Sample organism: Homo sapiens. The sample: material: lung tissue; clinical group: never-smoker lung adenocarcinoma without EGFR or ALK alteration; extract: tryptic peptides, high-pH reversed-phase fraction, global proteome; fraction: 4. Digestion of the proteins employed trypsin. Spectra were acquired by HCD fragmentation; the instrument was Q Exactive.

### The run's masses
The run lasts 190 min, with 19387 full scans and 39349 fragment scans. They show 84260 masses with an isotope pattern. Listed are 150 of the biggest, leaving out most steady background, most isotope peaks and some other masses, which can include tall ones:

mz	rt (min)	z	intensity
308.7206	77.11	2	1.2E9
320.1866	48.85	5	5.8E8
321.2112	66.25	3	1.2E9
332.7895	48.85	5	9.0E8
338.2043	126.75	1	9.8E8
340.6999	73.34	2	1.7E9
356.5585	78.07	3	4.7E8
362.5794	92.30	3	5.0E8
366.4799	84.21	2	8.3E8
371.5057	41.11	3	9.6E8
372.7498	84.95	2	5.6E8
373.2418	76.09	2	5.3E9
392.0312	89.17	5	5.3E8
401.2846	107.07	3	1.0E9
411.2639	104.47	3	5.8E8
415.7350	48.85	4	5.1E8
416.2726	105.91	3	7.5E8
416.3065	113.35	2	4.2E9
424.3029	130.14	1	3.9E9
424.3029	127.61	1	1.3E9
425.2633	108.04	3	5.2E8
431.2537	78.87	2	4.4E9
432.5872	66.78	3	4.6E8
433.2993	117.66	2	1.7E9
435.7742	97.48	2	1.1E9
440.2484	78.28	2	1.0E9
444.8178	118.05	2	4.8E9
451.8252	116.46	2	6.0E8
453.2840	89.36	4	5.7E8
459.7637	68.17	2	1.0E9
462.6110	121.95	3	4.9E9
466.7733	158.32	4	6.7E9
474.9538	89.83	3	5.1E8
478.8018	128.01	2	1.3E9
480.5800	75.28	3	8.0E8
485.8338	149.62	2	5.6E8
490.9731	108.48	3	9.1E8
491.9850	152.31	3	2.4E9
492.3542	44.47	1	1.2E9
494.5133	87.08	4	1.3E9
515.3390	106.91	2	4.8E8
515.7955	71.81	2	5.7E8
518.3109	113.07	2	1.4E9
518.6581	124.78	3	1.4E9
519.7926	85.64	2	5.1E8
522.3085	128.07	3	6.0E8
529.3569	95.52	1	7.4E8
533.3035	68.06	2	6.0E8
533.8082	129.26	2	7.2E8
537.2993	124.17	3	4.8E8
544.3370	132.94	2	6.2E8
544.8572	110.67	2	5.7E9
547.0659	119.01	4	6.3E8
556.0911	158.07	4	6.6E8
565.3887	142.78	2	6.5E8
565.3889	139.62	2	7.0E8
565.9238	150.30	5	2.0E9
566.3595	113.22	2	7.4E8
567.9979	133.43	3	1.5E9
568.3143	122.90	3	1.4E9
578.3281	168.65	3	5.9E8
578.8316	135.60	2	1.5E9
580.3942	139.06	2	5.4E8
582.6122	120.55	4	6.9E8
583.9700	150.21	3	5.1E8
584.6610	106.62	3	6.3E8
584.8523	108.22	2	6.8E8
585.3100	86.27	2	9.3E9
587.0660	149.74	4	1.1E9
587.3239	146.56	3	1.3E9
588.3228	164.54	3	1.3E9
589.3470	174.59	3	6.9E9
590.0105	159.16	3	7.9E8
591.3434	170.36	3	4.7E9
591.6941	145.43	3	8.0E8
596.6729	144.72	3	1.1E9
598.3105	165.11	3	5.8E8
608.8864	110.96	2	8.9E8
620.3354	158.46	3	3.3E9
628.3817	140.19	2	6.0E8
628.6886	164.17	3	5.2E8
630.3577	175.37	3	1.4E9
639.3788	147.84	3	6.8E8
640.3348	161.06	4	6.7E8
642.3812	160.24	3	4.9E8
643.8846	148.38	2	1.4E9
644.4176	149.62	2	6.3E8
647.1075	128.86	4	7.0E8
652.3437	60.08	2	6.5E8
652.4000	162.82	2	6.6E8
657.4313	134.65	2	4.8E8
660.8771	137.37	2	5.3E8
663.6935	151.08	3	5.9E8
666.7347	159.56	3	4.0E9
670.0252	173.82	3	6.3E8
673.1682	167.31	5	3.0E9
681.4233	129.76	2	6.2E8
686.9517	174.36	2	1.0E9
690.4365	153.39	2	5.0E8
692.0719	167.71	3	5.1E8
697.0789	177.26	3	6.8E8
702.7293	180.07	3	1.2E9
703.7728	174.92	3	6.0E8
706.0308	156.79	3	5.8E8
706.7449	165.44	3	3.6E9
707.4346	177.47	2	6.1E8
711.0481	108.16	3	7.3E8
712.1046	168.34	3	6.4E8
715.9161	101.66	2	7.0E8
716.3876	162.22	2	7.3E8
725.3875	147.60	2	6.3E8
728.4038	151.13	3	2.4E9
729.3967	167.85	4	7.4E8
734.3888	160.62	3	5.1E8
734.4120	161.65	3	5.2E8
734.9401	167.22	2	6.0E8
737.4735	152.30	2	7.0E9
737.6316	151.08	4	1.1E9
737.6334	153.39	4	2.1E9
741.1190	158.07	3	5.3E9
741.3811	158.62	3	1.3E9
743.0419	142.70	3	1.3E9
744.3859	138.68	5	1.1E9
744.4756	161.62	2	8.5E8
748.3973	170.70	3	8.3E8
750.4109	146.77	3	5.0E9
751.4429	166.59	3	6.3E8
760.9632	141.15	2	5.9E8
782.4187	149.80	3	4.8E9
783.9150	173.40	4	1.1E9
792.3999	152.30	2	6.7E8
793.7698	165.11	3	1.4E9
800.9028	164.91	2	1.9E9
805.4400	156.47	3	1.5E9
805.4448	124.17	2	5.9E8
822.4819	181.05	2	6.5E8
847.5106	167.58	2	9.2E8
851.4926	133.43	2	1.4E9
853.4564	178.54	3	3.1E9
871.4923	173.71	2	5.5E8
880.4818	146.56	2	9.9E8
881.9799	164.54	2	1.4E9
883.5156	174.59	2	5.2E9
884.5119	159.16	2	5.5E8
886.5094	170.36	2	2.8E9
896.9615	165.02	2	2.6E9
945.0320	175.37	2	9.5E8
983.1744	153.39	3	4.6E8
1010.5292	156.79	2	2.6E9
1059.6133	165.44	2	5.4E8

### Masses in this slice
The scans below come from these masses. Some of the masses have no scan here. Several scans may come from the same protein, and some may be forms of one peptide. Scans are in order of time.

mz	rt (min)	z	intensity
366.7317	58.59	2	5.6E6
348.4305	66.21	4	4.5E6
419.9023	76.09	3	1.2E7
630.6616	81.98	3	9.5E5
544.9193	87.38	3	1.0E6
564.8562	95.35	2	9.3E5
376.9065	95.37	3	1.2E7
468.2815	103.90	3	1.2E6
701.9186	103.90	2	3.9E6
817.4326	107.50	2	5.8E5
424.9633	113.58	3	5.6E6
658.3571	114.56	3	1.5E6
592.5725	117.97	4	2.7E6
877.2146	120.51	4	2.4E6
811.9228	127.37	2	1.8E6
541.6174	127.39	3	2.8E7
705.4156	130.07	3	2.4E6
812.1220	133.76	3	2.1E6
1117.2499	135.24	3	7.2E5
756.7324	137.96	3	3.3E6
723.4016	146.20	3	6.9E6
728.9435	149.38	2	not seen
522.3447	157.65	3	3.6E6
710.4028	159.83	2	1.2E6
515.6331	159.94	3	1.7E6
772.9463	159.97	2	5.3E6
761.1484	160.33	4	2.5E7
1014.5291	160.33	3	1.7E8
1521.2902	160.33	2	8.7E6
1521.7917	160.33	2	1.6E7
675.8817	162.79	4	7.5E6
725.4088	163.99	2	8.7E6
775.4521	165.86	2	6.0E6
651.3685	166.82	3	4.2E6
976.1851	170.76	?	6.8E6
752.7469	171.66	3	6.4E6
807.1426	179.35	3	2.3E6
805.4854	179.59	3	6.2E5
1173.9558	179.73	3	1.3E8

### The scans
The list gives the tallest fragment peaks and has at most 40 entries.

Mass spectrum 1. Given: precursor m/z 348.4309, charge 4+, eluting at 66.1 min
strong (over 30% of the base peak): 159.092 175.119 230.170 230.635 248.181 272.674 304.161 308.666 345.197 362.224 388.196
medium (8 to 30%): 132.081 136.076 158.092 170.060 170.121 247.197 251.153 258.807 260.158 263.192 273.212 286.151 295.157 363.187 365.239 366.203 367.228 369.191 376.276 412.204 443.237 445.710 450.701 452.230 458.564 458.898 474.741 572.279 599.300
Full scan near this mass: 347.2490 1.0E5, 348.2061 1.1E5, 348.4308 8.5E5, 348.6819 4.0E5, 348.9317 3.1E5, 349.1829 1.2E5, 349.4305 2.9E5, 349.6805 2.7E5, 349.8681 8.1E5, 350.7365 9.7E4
Ranked matches:
1. [TMT6plex]-DRDWERER (99%)
Source protein: Band 4.1-like protein 1 (EPB41L1, Q9H4G0)
What each peak is: y1-NH3 (158.09), W immonium (159.09), y1 (175.12), tag ion (230.17), y3++ (230.64), b2++ (251.15), y2-H2O (286.15), y4++ (295.16), y2 (304.16), b3++ (308.67), b1 (345.20), b6+++ (363.19), y5++ (388.20), y3-NH3 (443.24), y6++ (445.71), y4-NH3 (572.28), b3-NH3 (599.30)

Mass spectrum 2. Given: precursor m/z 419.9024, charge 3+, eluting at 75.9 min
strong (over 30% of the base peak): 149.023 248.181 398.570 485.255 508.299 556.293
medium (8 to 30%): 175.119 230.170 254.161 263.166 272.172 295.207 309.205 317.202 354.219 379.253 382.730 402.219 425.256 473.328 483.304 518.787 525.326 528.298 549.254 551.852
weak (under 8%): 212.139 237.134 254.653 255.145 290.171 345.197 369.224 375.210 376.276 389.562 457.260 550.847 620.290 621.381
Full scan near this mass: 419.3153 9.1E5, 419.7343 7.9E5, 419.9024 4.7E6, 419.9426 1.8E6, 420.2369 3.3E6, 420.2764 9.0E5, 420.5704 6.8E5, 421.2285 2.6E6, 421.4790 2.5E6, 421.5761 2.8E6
Ranked matches:
1. [TMT6plex]-DGM[Oxidation]ALPRPR (99%)
Source protein: Major vault protein (MVP, Q14764)
What each peak is: y1 (175.12), tag ion (230.17), y2-H2O (254.16), y4-NH3++ (254.65), y2-NH3 (255.15), y4++ (263.17), y2 (272.17), a1 (317.20), b1 (345.20), parent-CH4SO+++ (398.57), b2 (402.22), y8-CH4SO++ (425.26), y8++ (457.26), b7-NH3++ (485.26), y4-NH3 (508.30), y4 (525.33), b3 (549.25), b4-CH4SO (556.29), b4 (620.29), y5-NH3 (621.38)

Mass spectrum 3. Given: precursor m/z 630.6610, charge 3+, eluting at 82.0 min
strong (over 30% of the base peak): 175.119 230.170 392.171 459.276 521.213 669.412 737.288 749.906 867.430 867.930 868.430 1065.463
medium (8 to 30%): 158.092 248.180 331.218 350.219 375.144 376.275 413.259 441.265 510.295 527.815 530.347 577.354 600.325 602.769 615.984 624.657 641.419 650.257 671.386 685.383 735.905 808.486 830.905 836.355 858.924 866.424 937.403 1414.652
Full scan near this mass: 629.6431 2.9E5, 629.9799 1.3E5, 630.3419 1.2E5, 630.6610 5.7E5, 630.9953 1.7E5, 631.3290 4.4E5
Ranked matches:
1. [TMT6plex]-TQPLRQTVSEEGC[Carbamidomethyl]R (99%)
Source protein: Gremlin-2 (GREM2, Q9H772)
What each peak is: y1-NH3 (158.09), y1 (175.12), tag ion (230.17), b1 (331.22), y3-NH3 (375.14), y3 (392.17), b5++ (413.26), b2-H2O (441.27), b2 (459.28), y4 (521.21), b7++ (527.82), y10-NH3++ (602.77), parent-H2O+++ (624.66), a4 (641.42), y5 (650.26), b4 (669.41), b10++ (685.38), y6 (737.29), b11++ (749.91), b5-NH3 (808.49), y7 (836.36), y8 (937.40), y9 (1065.46)

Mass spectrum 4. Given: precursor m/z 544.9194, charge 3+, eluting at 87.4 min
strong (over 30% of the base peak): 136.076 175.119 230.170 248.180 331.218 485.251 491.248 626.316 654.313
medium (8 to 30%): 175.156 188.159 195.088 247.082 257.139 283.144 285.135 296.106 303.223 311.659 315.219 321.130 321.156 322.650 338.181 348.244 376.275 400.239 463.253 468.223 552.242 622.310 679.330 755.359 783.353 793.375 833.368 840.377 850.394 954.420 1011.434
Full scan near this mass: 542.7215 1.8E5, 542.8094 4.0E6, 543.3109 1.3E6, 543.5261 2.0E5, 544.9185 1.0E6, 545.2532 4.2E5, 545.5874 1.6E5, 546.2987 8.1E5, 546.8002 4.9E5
Ranked matches:
1. [TMT6plex]-TC[Carbamidomethyl]YEGNGHFYR (99%)
Source protein: Urokinase-type plasminogen activator (PLAU, P00749)
What each peak is: Y immonium (136.08), y1 (175.12), internal GH (195.09), tag ion (230.17), internal HF-CO (257.14), internal HF (285.14), a1 (303.22), y4++ (311.66), y2-NH3 (321.16), b1 (331.22), y2 (338.18), a2 (463.25), y3-NH3 (468.22), y3 (485.25), b2 (491.25), y4 (622.31), a3 (626.32), b3 (654.31), y5 (679.33), a4 (755.36), b4 (783.35), y6 (793.38), y7-NH3 (833.37), b5 (840.38), y7 (850.39), b6 (954.42), b7 (1011.43)

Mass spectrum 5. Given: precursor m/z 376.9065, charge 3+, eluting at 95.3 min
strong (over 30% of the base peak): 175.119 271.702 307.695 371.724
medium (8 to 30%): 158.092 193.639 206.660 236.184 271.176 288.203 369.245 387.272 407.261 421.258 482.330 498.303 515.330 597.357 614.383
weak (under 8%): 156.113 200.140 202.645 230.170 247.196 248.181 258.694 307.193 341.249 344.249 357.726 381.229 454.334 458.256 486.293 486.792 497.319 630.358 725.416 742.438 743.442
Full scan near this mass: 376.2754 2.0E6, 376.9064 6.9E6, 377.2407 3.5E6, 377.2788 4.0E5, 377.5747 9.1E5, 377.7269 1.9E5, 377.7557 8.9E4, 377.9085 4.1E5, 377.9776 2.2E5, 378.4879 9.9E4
Ranked matches:
1. [TMT6plex]-RLDQVIR (99%)
Source protein: Coiled-coil domain-containing protein 91 (CCDC91, Q7Z6B0)
What each peak is: y1-NH3 (158.09), y1 (175.12), b1++ (193.64), tag ion (230.17), y2-NH3 (271.18), y2 (288.20), b3++ (307.70), b4++ (371.72), y3 (387.27), b5++ (421.26), b2-NH3 (482.33), y4-H2O (497.32), y4-NH3 (498.30), y4 (515.33), b3-NH3 (597.36), b3 (614.38), y5 (630.36), b4-NH3 (725.42), b4 (742.44), y6 (743.44)

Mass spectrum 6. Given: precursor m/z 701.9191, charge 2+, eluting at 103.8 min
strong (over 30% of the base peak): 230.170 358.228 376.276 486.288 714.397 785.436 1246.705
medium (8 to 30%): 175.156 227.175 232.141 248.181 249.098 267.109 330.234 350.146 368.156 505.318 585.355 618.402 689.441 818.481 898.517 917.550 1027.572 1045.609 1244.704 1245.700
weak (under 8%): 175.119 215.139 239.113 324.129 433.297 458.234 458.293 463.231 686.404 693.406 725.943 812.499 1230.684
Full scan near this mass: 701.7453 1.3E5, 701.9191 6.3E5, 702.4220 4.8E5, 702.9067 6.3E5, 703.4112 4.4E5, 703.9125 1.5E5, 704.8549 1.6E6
Ranked matches:
1. [TMT6plex]-QQVEAIEK[TMT6plex] (99%)
Source protein: Coiled-coil domain-containing protein 91 (CCDC91, Q7Z6B0)
What each peak is: tag ion (230.17), a1 (330.23), b1 (358.23), y1 (376.28), a2 (458.29), b2 (486.29), y2 (505.32), b3 (585.36), y3 (618.40), a4 (686.40), y4 (689.44), parent-NH3++ (693.41), b4 (714.40), b5 (785.44), y5 (818.48), b6 (898.52), y6 (917.55), y7 (1045.61)

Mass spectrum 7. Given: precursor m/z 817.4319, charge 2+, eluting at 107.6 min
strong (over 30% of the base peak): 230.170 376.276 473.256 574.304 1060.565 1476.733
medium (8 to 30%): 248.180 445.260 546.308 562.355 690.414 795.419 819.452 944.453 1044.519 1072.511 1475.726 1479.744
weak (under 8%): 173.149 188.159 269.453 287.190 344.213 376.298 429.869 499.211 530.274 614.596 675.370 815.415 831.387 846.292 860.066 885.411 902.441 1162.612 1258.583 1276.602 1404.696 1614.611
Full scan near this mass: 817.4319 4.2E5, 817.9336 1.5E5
Ranked matches:
1. [TMT6plex]-GGETPGSEQWK[TMT6plex] (99%)
Source protein: C-Jun-amino-terminal kinase-interacting protein 4 (SPAG9, O60271)
What each peak is: tag ion (230.17), b1 (287.19), b2 (344.21), y1 (376.28), a3 (445.26), b3 (473.26), internal PGSEQ (499.21), a4 (546.31), y2 (562.36), b4 (574.30), y3 (690.41), b7 (815.42), y4 (819.45), b8 (944.45), a9 (1044.52), y7 (1060.57), b9 (1072.51), b10 (1258.58)

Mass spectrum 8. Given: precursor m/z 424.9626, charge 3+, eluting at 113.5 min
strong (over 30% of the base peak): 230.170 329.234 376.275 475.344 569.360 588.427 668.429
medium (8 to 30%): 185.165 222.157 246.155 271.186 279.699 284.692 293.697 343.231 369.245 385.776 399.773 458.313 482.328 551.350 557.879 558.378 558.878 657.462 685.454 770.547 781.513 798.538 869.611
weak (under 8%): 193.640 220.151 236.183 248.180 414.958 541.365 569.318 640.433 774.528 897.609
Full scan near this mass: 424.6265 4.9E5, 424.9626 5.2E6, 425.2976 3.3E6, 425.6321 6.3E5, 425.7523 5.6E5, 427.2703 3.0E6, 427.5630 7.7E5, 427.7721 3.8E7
Ranked matches:
1. [TMT6plex]-RLSVLVK[TMT6plex] (95%)
Source protein: Small ribosomal subunit protein uS10m (MRPS10, P82664)
What each peak is: b1++ (193.64), tag ion (230.17), b3-H2O++ (284.69), b3++ (293.70), b4++ (343.23), y1 (376.28), b5++ (399.77), y2-NH3 (458.31), y2 (475.34), b2-NH3 (482.33), b3-NH3 (569.36), y3 (588.43), a4 (657.46), b4-NH3 (668.43), b4 (685.45), a5 (770.55), y5 (774.53), b5-NH3 (781.51), b5 (798.54), a6 (869.61), b6 (897.61)

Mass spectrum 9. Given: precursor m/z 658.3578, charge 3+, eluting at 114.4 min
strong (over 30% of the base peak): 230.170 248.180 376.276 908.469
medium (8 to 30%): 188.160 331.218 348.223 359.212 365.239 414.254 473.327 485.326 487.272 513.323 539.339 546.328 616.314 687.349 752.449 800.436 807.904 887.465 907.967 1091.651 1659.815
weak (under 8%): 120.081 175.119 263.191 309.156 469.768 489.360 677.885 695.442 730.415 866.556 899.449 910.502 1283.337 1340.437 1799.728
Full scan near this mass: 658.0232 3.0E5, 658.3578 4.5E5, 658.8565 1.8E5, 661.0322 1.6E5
Ranked matches:
1. [TMT6plex]-EQEAISFQDRYK[TMT6plex] selected as M+1 (99%)
Source protein: Coiled-coil domain-containing protein 91 (CCDC91, Q7Z6B0)
What each peak is: F immonium (120.08), tag ion (230.17), a1 (331.22), y3++ (348.22), b1 (359.21), y1 (376.28), y5++ (469.77), b2 (487.27), y2 (539.34), b3 (616.31), b4 (687.35), y3 (695.44), b5 (800.44), b6 (887.47)

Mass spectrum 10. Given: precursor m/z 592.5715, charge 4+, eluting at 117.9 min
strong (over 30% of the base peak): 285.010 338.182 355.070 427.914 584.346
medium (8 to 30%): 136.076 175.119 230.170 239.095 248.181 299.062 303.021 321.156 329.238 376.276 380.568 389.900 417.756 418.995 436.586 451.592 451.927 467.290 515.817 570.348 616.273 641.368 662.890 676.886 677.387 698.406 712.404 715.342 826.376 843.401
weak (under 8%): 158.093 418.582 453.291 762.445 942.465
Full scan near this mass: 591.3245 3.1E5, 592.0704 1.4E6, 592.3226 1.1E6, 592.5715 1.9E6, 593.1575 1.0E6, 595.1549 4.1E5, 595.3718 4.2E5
Ranked matches:
1. [TMT6plex]-VVSYRVPHNAAVQVYDYR selected as M+2 (99%)
Source protein: Major vault protein (MVP, Q14764)
What each peak is: Y immonium (136.08), y1-NH3 (158.09), y1 (175.12), tag ion (230.17), y2-NH3 (321.16), b1 (329.24), y2 (338.18), b8+++ (389.90), b5++ (417.76), b9+++ (427.91), b10+++ (451.59), b10+++ 13C (451.93), b6++ (467.29), b7++ (515.82), b8++ (584.35), y4 (616.27), b9++ (641.37), b10++ (676.89), b10++ 13C (677.39), b11++ (712.40), y5 (715.34), y6-NH3 (826.38), y6 (843.40), y7 (942.47)

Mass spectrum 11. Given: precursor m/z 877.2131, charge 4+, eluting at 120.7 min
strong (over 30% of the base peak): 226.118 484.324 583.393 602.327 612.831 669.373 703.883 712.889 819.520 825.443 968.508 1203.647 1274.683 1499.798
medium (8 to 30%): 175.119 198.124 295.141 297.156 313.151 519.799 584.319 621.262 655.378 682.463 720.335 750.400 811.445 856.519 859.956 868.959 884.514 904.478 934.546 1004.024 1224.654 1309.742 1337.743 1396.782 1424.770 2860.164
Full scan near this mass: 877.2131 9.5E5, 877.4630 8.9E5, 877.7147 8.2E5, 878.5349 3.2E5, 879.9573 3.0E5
Ranked matches:
1. [TMT6plex]-RVASGPSPGEGISPQSAQAPQAPGDN[Deamidated]HVVPVLR (99%)
Source protein: Major vault protein (MVP, Q14764)
What each peak is: y1 (175.12), internal PQ-CO (198.12), internal PQ (226.12), internal SPQ-H2O (295.14), internal QAP (297.16), internal SPQ (313.15), y4 (484.32), b9++ (519.80), y5 (583.39), b10++ (584.32), y11++ (602.33), b11++ (612.83), internal PGDN[Deamidated]HV (621.26), b12++ (669.37), y6 (682.46), b13-H2O++ (703.88), b13++ (712.89), y14++ (750.40), y7 (819.52), b15++ (825.44), a7 (856.52), b16-H2O++ (859.96), b16++ (868.96), b7 (884.51), b17++ (904.48), y8 (934.55), b18++ (968.51), b19++ (1004.02), y11 (1203.65), b11 (1224.65), y12 (1274.68), a12 (1309.74), b12 (1337.74), a13 (1396.78), b13 (1424.77), y14 (1499.80)

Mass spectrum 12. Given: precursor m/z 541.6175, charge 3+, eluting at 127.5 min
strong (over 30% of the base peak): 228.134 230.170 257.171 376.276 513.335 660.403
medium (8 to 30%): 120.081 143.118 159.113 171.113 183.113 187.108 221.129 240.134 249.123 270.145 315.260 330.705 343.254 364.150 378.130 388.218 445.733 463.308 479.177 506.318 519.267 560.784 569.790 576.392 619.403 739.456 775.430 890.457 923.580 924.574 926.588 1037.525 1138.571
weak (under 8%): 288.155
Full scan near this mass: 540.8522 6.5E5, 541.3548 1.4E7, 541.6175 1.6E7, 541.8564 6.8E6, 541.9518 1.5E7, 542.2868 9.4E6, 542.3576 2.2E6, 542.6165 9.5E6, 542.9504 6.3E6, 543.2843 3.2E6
Ranked matches:
1. GAVASVTFDDFHK[TMT6plex] (99%)
Source protein: Major vault protein (MVP, Q14764)
What each peak is: F immonium (120.08), internal AV-CO (143.12), internal SV-CO (159.11), internal AV (171.11), internal SV (187.11), internal TF-CO (221.13), b3 (228.13), tag ion (230.17), internal TF (249.12), y2++ (257.17), internal SVT-H2O (270.15), internal SVT (288.16), y3++ (330.71), internal TFD (364.15), y1 (376.28), internal FDD (378.13), y4++ (388.22), y5++ (445.73), internal TFDD (479.18), y2 (513.34), y6++ (519.27), y7-H2O++ (560.78), y7++ (569.79), y3 (660.40), y4 (775.43), y5 (890.46), y6 (1037.53), y7 (1138.57)

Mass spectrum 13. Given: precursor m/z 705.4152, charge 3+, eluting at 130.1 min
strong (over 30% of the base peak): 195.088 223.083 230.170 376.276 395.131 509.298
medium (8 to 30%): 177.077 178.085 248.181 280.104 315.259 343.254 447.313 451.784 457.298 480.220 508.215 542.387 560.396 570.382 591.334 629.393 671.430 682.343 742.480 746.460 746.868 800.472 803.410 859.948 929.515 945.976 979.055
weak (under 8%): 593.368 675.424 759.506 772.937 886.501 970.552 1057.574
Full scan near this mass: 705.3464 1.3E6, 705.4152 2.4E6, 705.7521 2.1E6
Ranked matches:
1. [TMT6plex]-LNITEEQQAVLNRK[TMT6plex] (99%)
Source protein: Echinoderm microtubule-associated protein-like 1 (EML1, O00423)
What each peak is: tag ion (230.17), a1 (315.26), b1 (343.25), y1 (376.28), b2 (457.30), a3 (542.39), b3 (570.38), y13+++ (591.33), y8++ (593.37), y3-NH3 (629.39), b4 (671.43), y4-NH3 (742.48), y4 (759.51), y11++ (772.94), b5 (800.47), y13++ (886.50), b6 (929.52), b7 (1057.57)

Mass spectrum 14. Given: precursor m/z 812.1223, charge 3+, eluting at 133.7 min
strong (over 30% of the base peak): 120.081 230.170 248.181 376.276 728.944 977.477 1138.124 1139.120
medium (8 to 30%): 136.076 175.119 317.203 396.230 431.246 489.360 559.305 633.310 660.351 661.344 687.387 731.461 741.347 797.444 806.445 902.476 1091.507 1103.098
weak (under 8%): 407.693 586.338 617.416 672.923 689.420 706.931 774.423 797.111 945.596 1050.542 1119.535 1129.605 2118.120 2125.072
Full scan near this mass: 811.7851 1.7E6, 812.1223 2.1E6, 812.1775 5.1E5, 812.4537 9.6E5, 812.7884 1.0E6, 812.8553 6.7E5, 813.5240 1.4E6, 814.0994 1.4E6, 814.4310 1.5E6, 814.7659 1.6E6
Ranked matches:
1. [TMT6plex]-SNQTTTDNLRQTLNQLK[TMT6plex] selected as M+1 (99%)
Source protein: CCR4-NOT transcription complex subunit 10 (CNOT10, Q9H9A5)
What each peak is: tag ion (230.17), b1 (317.20), y1 (376.28), b2 (431.25), y2 (489.36), b3 (559.31), y3 (617.42), b4 (660.35), y10++ (728.94), y4 (731.46), y6 (945.60), b7 (977.48), b8 (1091.51)

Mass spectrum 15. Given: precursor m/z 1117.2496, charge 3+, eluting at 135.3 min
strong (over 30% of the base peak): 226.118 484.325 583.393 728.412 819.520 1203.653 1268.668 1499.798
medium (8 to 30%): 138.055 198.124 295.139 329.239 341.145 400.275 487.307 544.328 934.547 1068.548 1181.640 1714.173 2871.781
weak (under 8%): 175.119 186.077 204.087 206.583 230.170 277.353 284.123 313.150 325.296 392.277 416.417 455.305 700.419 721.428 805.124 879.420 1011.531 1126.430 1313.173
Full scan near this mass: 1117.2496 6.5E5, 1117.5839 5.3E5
Compared with scan 11, the neutral mass is about 156.10 Da lighter. Recurring here: scan 11's y1, y4, y5, y7, y8, y11 and y14. Shifted by that mass: that scan's b7 to 728.41 (b6 here), b11 to 1068.55 (b10 here), b12 to 1181.64 (b11 here), b13 to 1268.67 (b12 here).
Ranked matches:
1. [TMT6plex]-VASGPSPGEGISPQSAQAPQAPGDN[Deamidated]HVVPVLR (99%)
Source protein: Major vault protein (MVP, Q14764)
What each peak is: y1 (175.12), internal PQ-CO (198.12), internal PQ (226.12), tag ion (230.17), internal PGE (284.12), internal SPQ-H2O (295.14), internal SPQ (313.15), b1 (329.24), internal PGEG (341.15), b2 (400.28), y4 (484.33), b3 (487.31), b4 (544.33), y5 (583.39), a6 (700.42), b6 (728.41), y7 (819.52), y8 (934.55), b9 (1011.53), b10 (1068.55), b11 (1181.64), y11 (1203.65), b12 (1268.67), y14 (1499.80)

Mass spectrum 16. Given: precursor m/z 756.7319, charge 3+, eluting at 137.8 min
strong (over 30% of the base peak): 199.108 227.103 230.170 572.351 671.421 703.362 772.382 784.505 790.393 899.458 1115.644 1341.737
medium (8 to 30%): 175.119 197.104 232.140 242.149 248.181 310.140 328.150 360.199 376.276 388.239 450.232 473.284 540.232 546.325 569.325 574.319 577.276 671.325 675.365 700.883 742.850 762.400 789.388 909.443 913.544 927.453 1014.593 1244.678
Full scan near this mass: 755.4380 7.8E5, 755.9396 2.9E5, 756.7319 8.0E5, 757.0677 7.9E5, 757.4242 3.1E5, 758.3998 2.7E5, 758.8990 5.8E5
Ranked matches:
1. [TMT6plex]-GTWESHPETTELVVLQGR (99%)
Source protein: Guanine nucleotide-binding protein-like 1 (GNL1, P36915)
What each peak is: y1 (175.12), internal PE-CO (199.11), internal PE (227.10), tag ion (230.17), y2 (232.14), internal LQ (242.15), internal PET-H2O (310.14), internal PET (328.15), y3 (360.20), b2 (388.24), y4 (473.28), a3 (546.33), y5 (572.35), b3 (574.32), b8++ (577.28), internal PETTEL (671.33), y6 (671.42), a4 (675.37), b4 (703.36), b11++ (742.85), a5 (762.40), b5-H2O (772.38), y7 (784.51), b5 (790.39), a6 (899.46), b6-H2O (909.44), y8 (913.54), b6 (927.45), y9 (1014.59), y10 (1115.64), y11 (1244.68), y12 (1341.74)

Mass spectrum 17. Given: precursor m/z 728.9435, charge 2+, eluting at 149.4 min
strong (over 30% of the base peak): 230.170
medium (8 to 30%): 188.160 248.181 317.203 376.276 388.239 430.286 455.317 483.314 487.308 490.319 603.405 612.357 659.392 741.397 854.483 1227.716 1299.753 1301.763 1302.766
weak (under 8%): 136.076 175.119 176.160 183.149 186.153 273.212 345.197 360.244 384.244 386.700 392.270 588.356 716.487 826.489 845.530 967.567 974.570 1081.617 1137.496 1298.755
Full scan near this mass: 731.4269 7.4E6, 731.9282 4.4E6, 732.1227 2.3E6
Ranked matches:
1. [TMT6plex]-PGVEELLNK[TMT6plex] (99%)
Source protein: Major vault protein (MVP, Q14764)
What each peak is: tag ion (230.17), y1 (376.28), b2 (384.24), a3 (455.32), b3 (483.31), y2 (490.32), y3 (603.41), b4 (612.36), y4 (716.49), b5 (741.40), a6 (826.49), y5 (845.53), b6 (854.48), b7 (967.57), y6 (974.57), b8 (1081.62)

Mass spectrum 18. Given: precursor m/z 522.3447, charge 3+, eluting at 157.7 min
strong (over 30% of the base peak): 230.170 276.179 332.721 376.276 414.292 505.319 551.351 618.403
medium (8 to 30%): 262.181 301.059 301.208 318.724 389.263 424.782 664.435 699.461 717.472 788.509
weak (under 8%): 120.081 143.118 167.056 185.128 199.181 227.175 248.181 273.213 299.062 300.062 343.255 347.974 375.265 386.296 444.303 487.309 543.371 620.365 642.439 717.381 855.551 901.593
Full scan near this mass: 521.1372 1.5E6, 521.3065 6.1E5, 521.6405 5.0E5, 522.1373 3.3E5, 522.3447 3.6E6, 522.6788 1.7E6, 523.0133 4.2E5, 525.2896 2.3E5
Ranked matches:
1. [TMT6plex]-ALHLLAVLEK[TMT6plex] (99%)
Source protein: CCR4-NOT transcription complex subunit 10 (CNOT10, Q9H9A5)
What each peak is: internal LA (185.13), internal LL-CO (199.18), internal LL (227.18), tag ion (230.17), a1 (273.21), b3++ (276.18), b1 (301.21), b4++ (332.72), y1 (376.28), a2 (386.30), b5++ (389.26), b2 (414.29), b6++ (424.78), y2-H2O (487.31), y2 (505.32), b3 (551.35), y3 (618.40), b4 (664.44), y4-H2O (699.46), y4 (717.47), y5 (788.51), y6 (901.59)

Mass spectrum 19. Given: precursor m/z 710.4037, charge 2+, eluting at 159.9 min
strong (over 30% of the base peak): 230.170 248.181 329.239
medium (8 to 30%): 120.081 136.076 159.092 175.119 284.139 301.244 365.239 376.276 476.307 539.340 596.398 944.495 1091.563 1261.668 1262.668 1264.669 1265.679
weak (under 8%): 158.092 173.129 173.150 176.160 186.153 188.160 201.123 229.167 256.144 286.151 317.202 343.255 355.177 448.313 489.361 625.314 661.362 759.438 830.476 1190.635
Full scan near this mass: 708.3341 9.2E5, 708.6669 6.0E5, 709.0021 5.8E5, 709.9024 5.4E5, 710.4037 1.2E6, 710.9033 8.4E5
Ranked matches:
1. [TMT6plex]-VFPWASSLQR (99%)
Source protein: Ras-responsive element-binding protein 1 (RREB1, Q92766)
What each peak is: F immonium (120.08), y1-NH3 (158.09), W immonium (159.09), internal SL-CO (173.13), y1 (175.12), internal SL (201.12), tag ion (230.17), internal PW-CO (256.14), internal PW (284.14), y2-NH3 (286.15), a1 (301.24), b1 (329.24), internal PWA (355.18), a2 (448.31), b2 (476.31), y6 (661.36), b4 (759.44), b5 (830.48), y8 (944.50), y9 (1091.56)

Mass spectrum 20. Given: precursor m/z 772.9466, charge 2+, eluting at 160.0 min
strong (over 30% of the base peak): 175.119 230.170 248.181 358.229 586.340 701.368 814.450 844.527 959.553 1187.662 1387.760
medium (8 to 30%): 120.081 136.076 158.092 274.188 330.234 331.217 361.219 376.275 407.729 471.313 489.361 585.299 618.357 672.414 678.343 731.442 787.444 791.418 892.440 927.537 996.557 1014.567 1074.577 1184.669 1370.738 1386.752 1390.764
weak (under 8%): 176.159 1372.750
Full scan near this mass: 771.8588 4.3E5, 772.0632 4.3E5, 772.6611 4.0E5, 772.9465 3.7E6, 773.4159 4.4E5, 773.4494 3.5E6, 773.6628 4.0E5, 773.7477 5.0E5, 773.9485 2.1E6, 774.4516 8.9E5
Ranked matches:
1. [TMT6plex]-QIDDILSVASVR (99%)
Source protein: Aldo-keto reductase family 1 member A1 (AKR1A1, P14550)
What each peak is: y1-NH3 (158.09), y1 (175.12), tag ion (230.17), y2 (274.19), a1 (330.23), b1 (358.23), y3 (361.22), b2 (471.31), b3 (586.34), y6 (618.36), b4 (701.37), y7 (731.44), b5 (814.45), y8 (844.53), b6 (927.54), y9 (959.55), b7-H2O (996.56), b7 (1014.57), y10 (1074.58), b9 (1184.67), y11 (1187.66)

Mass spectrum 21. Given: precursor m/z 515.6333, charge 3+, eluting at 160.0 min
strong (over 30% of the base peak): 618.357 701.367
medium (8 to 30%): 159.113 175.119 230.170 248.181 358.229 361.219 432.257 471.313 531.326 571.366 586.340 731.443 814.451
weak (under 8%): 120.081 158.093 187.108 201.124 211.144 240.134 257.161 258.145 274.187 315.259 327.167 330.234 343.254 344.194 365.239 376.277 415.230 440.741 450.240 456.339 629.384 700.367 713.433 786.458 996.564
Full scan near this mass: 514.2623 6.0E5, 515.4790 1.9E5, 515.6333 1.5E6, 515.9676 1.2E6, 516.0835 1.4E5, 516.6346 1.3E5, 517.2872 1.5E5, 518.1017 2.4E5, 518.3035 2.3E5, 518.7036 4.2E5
Same neutral mass as scan 20, at another charge and at about the same time. Recurring here: scan 20's b3, b4, b5, y1, y2, y3, y6 and y7.
Ranked matches:
1. [TMT6plex]-QIDDILSVASVR (99%)
Source protein: Aldo-keto reductase family 1 member A1 (AKR1A1, P14550)
What each peak is: y1-NH3 (158.09), internal SV-CO (159.11), y1 (175.12), internal SV (187.11), internal LS (201.12), tag ion (230.17), internal SVA-H2O (240.13), y2-NH3 (257.16), internal SVA (258.15), y2 (274.19), a1 (330.23), y3-NH3 (344.19), b1 (358.23), y3 (361.22), y4-NH3 (415.23), y4 (432.26), b2 (471.31), y5 (531.33), b3 (586.34), y6 (618.36), b4 (701.37), y7-H2O (713.43), y7 (731.44), a5 (786.46), b5 (814.45), b7-H2O (996.56)

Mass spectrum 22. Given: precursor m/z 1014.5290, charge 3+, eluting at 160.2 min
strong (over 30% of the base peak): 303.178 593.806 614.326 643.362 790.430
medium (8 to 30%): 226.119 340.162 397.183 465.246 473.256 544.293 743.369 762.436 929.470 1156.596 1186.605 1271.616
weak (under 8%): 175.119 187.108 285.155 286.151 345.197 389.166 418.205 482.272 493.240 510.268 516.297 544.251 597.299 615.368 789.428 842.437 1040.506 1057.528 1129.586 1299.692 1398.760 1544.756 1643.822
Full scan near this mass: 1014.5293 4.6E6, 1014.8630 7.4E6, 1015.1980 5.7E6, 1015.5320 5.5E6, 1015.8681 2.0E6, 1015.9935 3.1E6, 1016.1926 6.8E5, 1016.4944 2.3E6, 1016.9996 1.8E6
Ranked matches:
1. [TMT6plex]-DQAVFPQNGLVVSSVDVQSVEPVDQR (99%)
Source protein: Major vault protein (MVP, Q14764)
What each peak is: y1 (175.12), internal VS (187.11), internal PQ (226.12), internal NGL (285.16), y2-NH3 (286.15), y2 (303.18), internal PQN (340.16), b1 (345.20), internal SSVD (389.17), internal PQNG (397.18), y3 (418.21), b2 (473.26), internal PQNGL (510.27), a3 (516.30), b3 (544.29), y5-NH3 (597.30), y5 (614.33), a4 (615.37), b4 (643.36), y6 (743.37), a5 (762.44), b5 (790.43), y7 (842.44), y8 (929.47), y9-NH3 (1040.51), y9 (1057.53), b8 (1129.59), y10 (1156.60), b9 (1186.61), y11 (1271.62), b10 (1299.69), b11 (1398.76), y14 (1544.76), y15 (1643.82)

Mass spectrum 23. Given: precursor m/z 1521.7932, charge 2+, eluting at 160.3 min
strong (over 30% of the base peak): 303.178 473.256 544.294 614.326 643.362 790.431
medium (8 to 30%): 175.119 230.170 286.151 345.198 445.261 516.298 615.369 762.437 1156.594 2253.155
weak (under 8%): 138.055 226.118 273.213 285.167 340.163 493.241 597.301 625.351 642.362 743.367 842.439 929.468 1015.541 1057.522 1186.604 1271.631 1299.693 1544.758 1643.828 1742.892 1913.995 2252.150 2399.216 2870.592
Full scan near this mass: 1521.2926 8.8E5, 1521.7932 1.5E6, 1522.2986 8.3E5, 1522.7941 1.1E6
Ranked matches:
1. [TMT6plex]-DQAVFPQNGLVVSSVDVQSVEPVDQR selected as M+1 (99%)
Source protein: Major vault protein (MVP, Q14764)
What each peak is: y1 (175.12), internal PQ (226.12), tag ion (230.17), y2-H2O (285.17), y2-NH3 (286.15), y2 (303.18), internal PQN (340.16), b1 (345.20), a2 (445.26), b2 (473.26), a3 (516.30), b3 (544.29), y5-NH3 (597.30), y5 (614.33), a4 (615.37), b4-H2O (625.35), b4 (643.36), y6 (743.37), a5 (762.44), b5 (790.43), y7 (842.44), y8 (929.47), b7 (1015.54), y9 (1057.52), y10 (1156.59), b9 (1186.60), y11 (1271.63), b10 (1299.69), y14 (1544.76), y15 (1643.83), y16 (1742.89), y21 (2252.15), y21 13C (2253.16), y22 (2399.22)

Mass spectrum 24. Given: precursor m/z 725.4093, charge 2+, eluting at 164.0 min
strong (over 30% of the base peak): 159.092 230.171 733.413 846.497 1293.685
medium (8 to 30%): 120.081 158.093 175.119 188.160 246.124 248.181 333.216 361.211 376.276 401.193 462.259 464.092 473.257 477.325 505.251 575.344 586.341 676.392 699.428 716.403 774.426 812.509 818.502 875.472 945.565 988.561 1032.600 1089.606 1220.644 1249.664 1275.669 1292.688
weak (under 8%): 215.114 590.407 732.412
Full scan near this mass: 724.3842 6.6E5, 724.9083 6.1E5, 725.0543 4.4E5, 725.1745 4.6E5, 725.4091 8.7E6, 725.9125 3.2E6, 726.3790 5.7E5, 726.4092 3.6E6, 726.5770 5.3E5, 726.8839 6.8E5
Ranked matches:
1. [TMT6plex]-MTLTGIVSWGR (99%)
Source protein: Urokinase-type plasminogen activator (PLAU, P00749)
What each peak is: y1-NH3 (158.09), W immonium (159.09), y1 (175.12), y2-NH3 (215.11), tag ion (230.17), a1 (333.22), b1 (361.21), y3-NH3 (401.19), b2 (462.26), y4 (505.25), b3 (575.34), b4 (676.39), parent-H2O++ (716.40), b5 (733.41), y7 (774.43), a6 (818.50), b6 (846.50), y8 (875.47), b7 (945.57), y9 (988.56), b8 (1032.60), y10 (1089.61)

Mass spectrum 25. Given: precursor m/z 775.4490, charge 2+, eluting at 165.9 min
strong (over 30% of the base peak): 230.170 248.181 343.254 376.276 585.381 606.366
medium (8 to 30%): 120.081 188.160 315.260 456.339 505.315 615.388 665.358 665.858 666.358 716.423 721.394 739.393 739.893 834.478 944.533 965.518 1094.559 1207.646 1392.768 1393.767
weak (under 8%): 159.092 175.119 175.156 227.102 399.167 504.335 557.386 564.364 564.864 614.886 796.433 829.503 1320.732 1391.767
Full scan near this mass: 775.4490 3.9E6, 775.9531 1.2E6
Ranked matches:
1. [TMT6plex]-LLEMLDTEK[TMT6plex] (99%)
Source protein: Coiled-coil domain-containing protein 91 (CCDC91, Q7Z6B0)
What each peak is: tag ion (230.17), a1 (315.26), b1 (343.25), y1 (376.28), b2 (456.34), y2 (505.32), a3 (557.39), b3 (585.38), y3 (606.37), b4 (716.42), y4 (721.39), b5 (829.50), y5 (834.48), b6 (944.53), y6 (965.52), y7 (1094.56), y8 (1207.65)

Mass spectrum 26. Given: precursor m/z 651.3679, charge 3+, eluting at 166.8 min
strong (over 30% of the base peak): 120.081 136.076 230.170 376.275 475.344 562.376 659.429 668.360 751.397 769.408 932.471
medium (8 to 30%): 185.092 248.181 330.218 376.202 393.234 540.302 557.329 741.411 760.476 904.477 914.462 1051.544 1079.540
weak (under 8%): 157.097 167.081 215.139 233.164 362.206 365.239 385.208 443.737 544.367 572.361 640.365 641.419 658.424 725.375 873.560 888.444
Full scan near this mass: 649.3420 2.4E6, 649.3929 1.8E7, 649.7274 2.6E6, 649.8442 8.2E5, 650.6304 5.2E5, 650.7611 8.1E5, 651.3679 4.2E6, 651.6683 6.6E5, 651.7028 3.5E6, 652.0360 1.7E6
Ranked matches:
1. [TMT6plex]-YFQTYFLTPSVK[TMT6plex] (99%)
Source protein: Guanine nucleotide-binding protein-like 1 (GNL1, P36915)
What each peak is: F immonium (120.08), Y immonium (136.08), internal PS-CO (157.10), internal PS-H2O (167.08), internal PS (185.09), internal LT (215.14), tag ion (230.17), y4++ (330.22), internal FLT (362.21), a1 (365.24), y1 (376.28), internal TPSV (385.21), b1 (393.23), y2 (475.34), b2 (540.30), y3-H2O (544.37), y3 (562.38), a3 (640.37), y4-H2O (641.42), y4 (659.43), b3 (668.36), a4 (741.41), b4-H2O (751.40), y5 (760.48), b4 (769.41), y6 (873.56), a5 (904.48), b5-H2O (914.46), b5 (932.47), a6 (1051.54), b6 (1079.54)

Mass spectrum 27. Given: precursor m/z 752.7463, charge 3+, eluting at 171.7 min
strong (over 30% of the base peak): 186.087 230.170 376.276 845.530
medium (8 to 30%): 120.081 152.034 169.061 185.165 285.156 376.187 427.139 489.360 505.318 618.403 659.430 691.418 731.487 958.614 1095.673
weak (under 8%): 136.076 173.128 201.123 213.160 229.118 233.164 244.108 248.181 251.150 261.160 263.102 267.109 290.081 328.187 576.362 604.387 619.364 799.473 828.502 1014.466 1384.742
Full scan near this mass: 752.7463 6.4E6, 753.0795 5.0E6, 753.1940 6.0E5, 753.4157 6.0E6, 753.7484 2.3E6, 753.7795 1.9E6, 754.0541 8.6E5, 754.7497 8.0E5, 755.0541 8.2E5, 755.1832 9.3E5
Ranked matches:
1. GQVLFDLVC[Carbamidomethyl]EHLNLLEK[TMT6plex] (99%)
Source protein: Band 4.1-like protein 1 (EPB41L1, Q9H4G0)
What each peak is: F immonium (120.08), b2-NH3 (169.06), internal VL-CO (185.17), b2 (186.09), internal DL-CO (201.12), internal VL (213.16), internal DL (229.12), tag ion (230.17), internal LF-CO (233.16), internal HL (251.15), internal LF (261.16), internal FD (263.10), internal EH (267.11), b3 (285.16), internal C[Carbamidomethyl]E (290.08), internal DLV (328.19), internal LFD (376.19), y1 (376.28), internal C[Carbamidomethyl]EH (427.14), y2 (505.32), y3 (618.40), y4 (731.49), y5-NH3 (828.50), y5 (845.53), y6 (958.61), y7 (1095.67), y9 (1384.74)

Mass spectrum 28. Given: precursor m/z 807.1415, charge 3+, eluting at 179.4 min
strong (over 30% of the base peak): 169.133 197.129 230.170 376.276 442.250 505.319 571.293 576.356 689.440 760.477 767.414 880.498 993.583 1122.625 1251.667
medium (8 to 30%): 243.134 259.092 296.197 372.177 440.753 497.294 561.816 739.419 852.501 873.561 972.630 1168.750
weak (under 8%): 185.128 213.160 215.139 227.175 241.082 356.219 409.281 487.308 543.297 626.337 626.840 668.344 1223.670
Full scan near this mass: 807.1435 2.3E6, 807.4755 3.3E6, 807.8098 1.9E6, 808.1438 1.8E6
Ranked matches:
1. [TMT6plex]-PDEPVLLEEPVVLALAEK[TMT6plex] (99%)
Source protein: Aldo-keto reductase family 1 member A1 (AKR1A1, P14550)
What each peak is: internal PV-CO (169.13), internal LA (185.13), internal PV (197.13), internal VL (213.16), internal LE-CO (215.14), internal LL (227.18), tag ion (230.17), internal EE-H2O (241.08), internal LE (243.13), internal EE (259.09), internal PVV (296.20), internal LLE (356.22), internal LEE (372.18), y1 (376.28), internal PVVL (409.28), b2 (442.25), y2-H2O (487.31), y2 (505.32), a3 (543.30), b3 (571.29), y3 (576.36), b4 (668.34), y4 (689.44), a5 (739.42), y5 (760.48), b5 (767.41), a6 (852.50), y6 (873.56), b6 (880.50), y7 (972.63), b7 (993.58), b8 (1122.63), y9 (1168.75), a9 (1223.67), b9 (1251.67)

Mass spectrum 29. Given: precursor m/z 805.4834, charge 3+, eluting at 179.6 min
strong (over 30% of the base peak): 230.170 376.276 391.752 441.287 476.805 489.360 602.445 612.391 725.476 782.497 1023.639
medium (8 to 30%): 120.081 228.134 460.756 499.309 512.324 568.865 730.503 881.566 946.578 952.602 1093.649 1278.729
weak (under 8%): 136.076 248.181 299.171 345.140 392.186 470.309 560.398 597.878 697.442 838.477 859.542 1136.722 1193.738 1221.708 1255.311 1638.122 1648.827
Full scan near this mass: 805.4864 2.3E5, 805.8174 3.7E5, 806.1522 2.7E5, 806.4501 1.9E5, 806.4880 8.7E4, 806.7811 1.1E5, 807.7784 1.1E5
Ranked matches:
1. [TMT6plex]-PTALIGVAAIGGAFSEQILK[TMT6plex] (99%)
Source protein: NADP-dependent malic enzyme (ME1, P48163)
What each peak is: F immonium (120.08), internal GVA (228.13), tag ion (230.17), internal GVAA (299.17), internal SEQ (345.14), y1 (376.28), y2 (489.36), b3 (499.31), y3 (602.45), b4 (612.39), b5 (725.48), y4 (730.50), b6 (782.50), y5 (859.54), b7 (881.57), y6 (946.58), b8 (952.60), b9 (1023.64), y7 (1093.65), b10 (1136.72), b11 (1193.74), y9 (1221.71), y10 (1278.73)

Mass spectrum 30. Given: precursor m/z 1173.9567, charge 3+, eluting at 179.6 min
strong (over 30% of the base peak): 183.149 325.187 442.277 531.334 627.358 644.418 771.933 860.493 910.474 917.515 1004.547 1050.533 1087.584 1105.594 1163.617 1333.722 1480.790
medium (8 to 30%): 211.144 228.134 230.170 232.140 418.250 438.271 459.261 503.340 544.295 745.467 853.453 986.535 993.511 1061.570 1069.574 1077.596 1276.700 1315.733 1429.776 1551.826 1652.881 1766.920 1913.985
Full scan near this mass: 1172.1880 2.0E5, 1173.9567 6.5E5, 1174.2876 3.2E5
Ranked matches:
1. [TMT6plex]-STLITDGSTPINLFNTAFGLLGM[Oxidation]GPEGQPLGR (90%)
Source protein: Major vault protein (MVP, Q14764)
What each peak is: internal PI-CO (183.15), internal PI (211.14), internal IN (228.13), tag ion (230.17), y2 (232.14), internal PIN (325.19), b2 (418.25), internal PINL (438.27), y4 (442.28), a3 (503.34), b3 (531.33), y6 (627.36), b4 (644.42), b5 (745.47), y8 (853.45), b6 (860.49), y9 (910.47), b7 (917.52), b8-H2O (986.54), y10-CH4SO (993.51), b8 (1004.55), y11-CH4SO (1050.53), a9 (1077.60), b9-H2O (1087.58), b9 (1105.59), y12-CH4SO (1163.62), y13-CH4SO (1276.70), b11 (1315.73), y14-CH4SO (1333.72), b12 (1429.78), y15-CH4SO (1480.79), y16-CH4SO (1551.83), y17-CH4SO (1652.88), y18-CH4SO (1766.92), y19-CH4SO (1913.99)

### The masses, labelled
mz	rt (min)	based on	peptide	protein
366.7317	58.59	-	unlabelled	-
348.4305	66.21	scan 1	[TMT6plex]-DRDWERER	EPB41L1
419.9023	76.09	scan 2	[TMT6plex]-DGM[Oxidation]ALPRPR	MVP
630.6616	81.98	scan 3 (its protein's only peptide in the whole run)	[TMT6plex]-TQPLRQTVSEEGC[Carbamidomethyl]R	GREM2 (rests on one peptide)
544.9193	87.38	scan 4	[TMT6plex]-TC[Carbamidomethyl]YEGNGHFYR	PLAU
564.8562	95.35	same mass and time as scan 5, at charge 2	[TMT6plex]-RLDQVIR	CCDC91
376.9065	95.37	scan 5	[TMT6plex]-RLDQVIR	CCDC91
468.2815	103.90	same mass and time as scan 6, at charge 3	[TMT6plex]-QQVEAIEK[TMT6plex]	CCDC91
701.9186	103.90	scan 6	[TMT6plex]-QQVEAIEK[TMT6plex]	CCDC91
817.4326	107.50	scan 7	[TMT6plex]-GGETPGSEQWK[TMT6plex]	SPAG9
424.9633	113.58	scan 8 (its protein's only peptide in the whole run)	[TMT6plex]-RLSVLVK[TMT6plex]	MRPS10 (rests on one peptide)
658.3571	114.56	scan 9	[TMT6plex]-EQEAISFQDRYK[TMT6plex] selected as M+1	CCDC91
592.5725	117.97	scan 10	[TMT6plex]-VVSYRVPHNAAVQVYDYR selected as M+2	MVP
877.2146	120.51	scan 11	[TMT6plex]-RVASGPSPGEGISPQSAQAPQAPGDN[Deamidated]HVVPVLR	MVP
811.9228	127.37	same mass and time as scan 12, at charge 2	GAVASVTFDDFHK[TMT6plex]	MVP
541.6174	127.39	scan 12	GAVASVTFDDFHK[TMT6plex]	MVP
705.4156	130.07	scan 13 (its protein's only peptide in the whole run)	[TMT6plex]-LNITEEQQAVLNRK[TMT6plex]	EML1 (rests on one peptide)
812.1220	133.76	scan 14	[TMT6plex]-SNQTTTDNLRQTLNQLK[TMT6plex] selected as M+1	CNOT10
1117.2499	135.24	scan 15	[TMT6plex]-VASGPSPGEGISPQSAQAPQAPGDN[Deamidated]HVVPVLR	MVP
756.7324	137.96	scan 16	[TMT6plex]-GTWESHPETTELVVLQGR	GNL1
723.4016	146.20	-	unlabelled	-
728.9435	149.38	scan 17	[TMT6plex]-PGVEELLNK[TMT6plex]	MVP
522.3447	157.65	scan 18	[TMT6plex]-ALHLLAVLEK[TMT6plex]	CNOT10
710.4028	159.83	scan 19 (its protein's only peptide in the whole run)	[TMT6plex]-VFPWASSLQR	RREB1 (rests on one peptide)
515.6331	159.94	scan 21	[TMT6plex]-QIDDILSVASVR	AKR1A1
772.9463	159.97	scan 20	[TMT6plex]-QIDDILSVASVR	AKR1A1
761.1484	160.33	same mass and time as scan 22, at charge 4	[TMT6plex]-DQAVFPQNGLVVSSVDVQSVEPVDQR	MVP
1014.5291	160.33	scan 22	[TMT6plex]-DQAVFPQNGLVVSSVDVQSVEPVDQR	MVP
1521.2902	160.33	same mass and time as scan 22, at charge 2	[TMT6plex]-DQAVFPQNGLVVSSVDVQSVEPVDQR	MVP
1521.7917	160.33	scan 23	[TMT6plex]-DQAVFPQNGLVVSSVDVQSVEPVDQR selected as M+1	MVP
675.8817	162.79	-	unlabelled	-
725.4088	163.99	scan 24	[TMT6plex]-MTLTGIVSWGR	PLAU
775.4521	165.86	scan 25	[TMT6plex]-LLEMLDTEK[TMT6plex]	CCDC91
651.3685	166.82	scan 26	[TMT6plex]-YFQTYFLTPSVK[TMT6plex]	GNL1
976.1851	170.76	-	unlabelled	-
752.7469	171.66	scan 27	GQVLFDLVC[Carbamidomethyl]EHLNLLEK[TMT6plex]	EPB41L1
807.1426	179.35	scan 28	[TMT6plex]-PDEPVLLEEPVVLALAEK[TMT6plex]	AKR1A1
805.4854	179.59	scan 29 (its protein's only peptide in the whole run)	[TMT6plex]-PTALIGVAAIGGAFSEQILK[TMT6plex]	ME1 (rests on one peptide)
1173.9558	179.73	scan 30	[TMT6plex]-STLITDGSTPINLFNTAFGLLGM[Oxidation]GPEGQPLGR	MVP

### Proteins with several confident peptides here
- Scans 1 and 27: 2 peptides of Band 4.1-like protein 1 (EPB41L1, Q9H4G0). These scans cover residues 119-135 and 529-536 of its 881 residues.
- Scans 2, 10, 11, 12, 15, 17, 22, 23 and 30: 8 peptides of Major vault protein (MVP, Q14764). These scans cover residues 421-429, 457-474, 581-593, 615-649 and 829-893 of its 893 residues.
- Scans 4 and 24: 2 peptides of Urokinase-type plasminogen activator (PLAU, P00749). These scans cover residues 69-79 and 388-398 of its 431 residues.
- Scans 5, 6, 9 and 25: 4 peptides of Coiled-coil domain-containing protein 91 (CCDC91, Q7Z6B0). These scans cover residues 178-189, 227-234, 258-266 and 405-411 of its 441 residues.
- Scans 14 and 18: 2 peptides of CCR4-NOT transcription complex subunit 10 (CNOT10, Q9H9A5). These scans cover residues 75-91 and 168-177 of its 744 residues.
- Scans 16 and 26: 2 peptides of Guanine nucleotide-binding protein-like 1 (GNL1, P36915). These scans cover residues 397-408 and 528-545 of its 607 residues.
- Scans 20, 21 and 28: 2 peptides of Aldo-keto reductase family 1 member A1 (AKR1A1, P14550). These scans cover residues 168-179 and 223-240 of its 325 residues.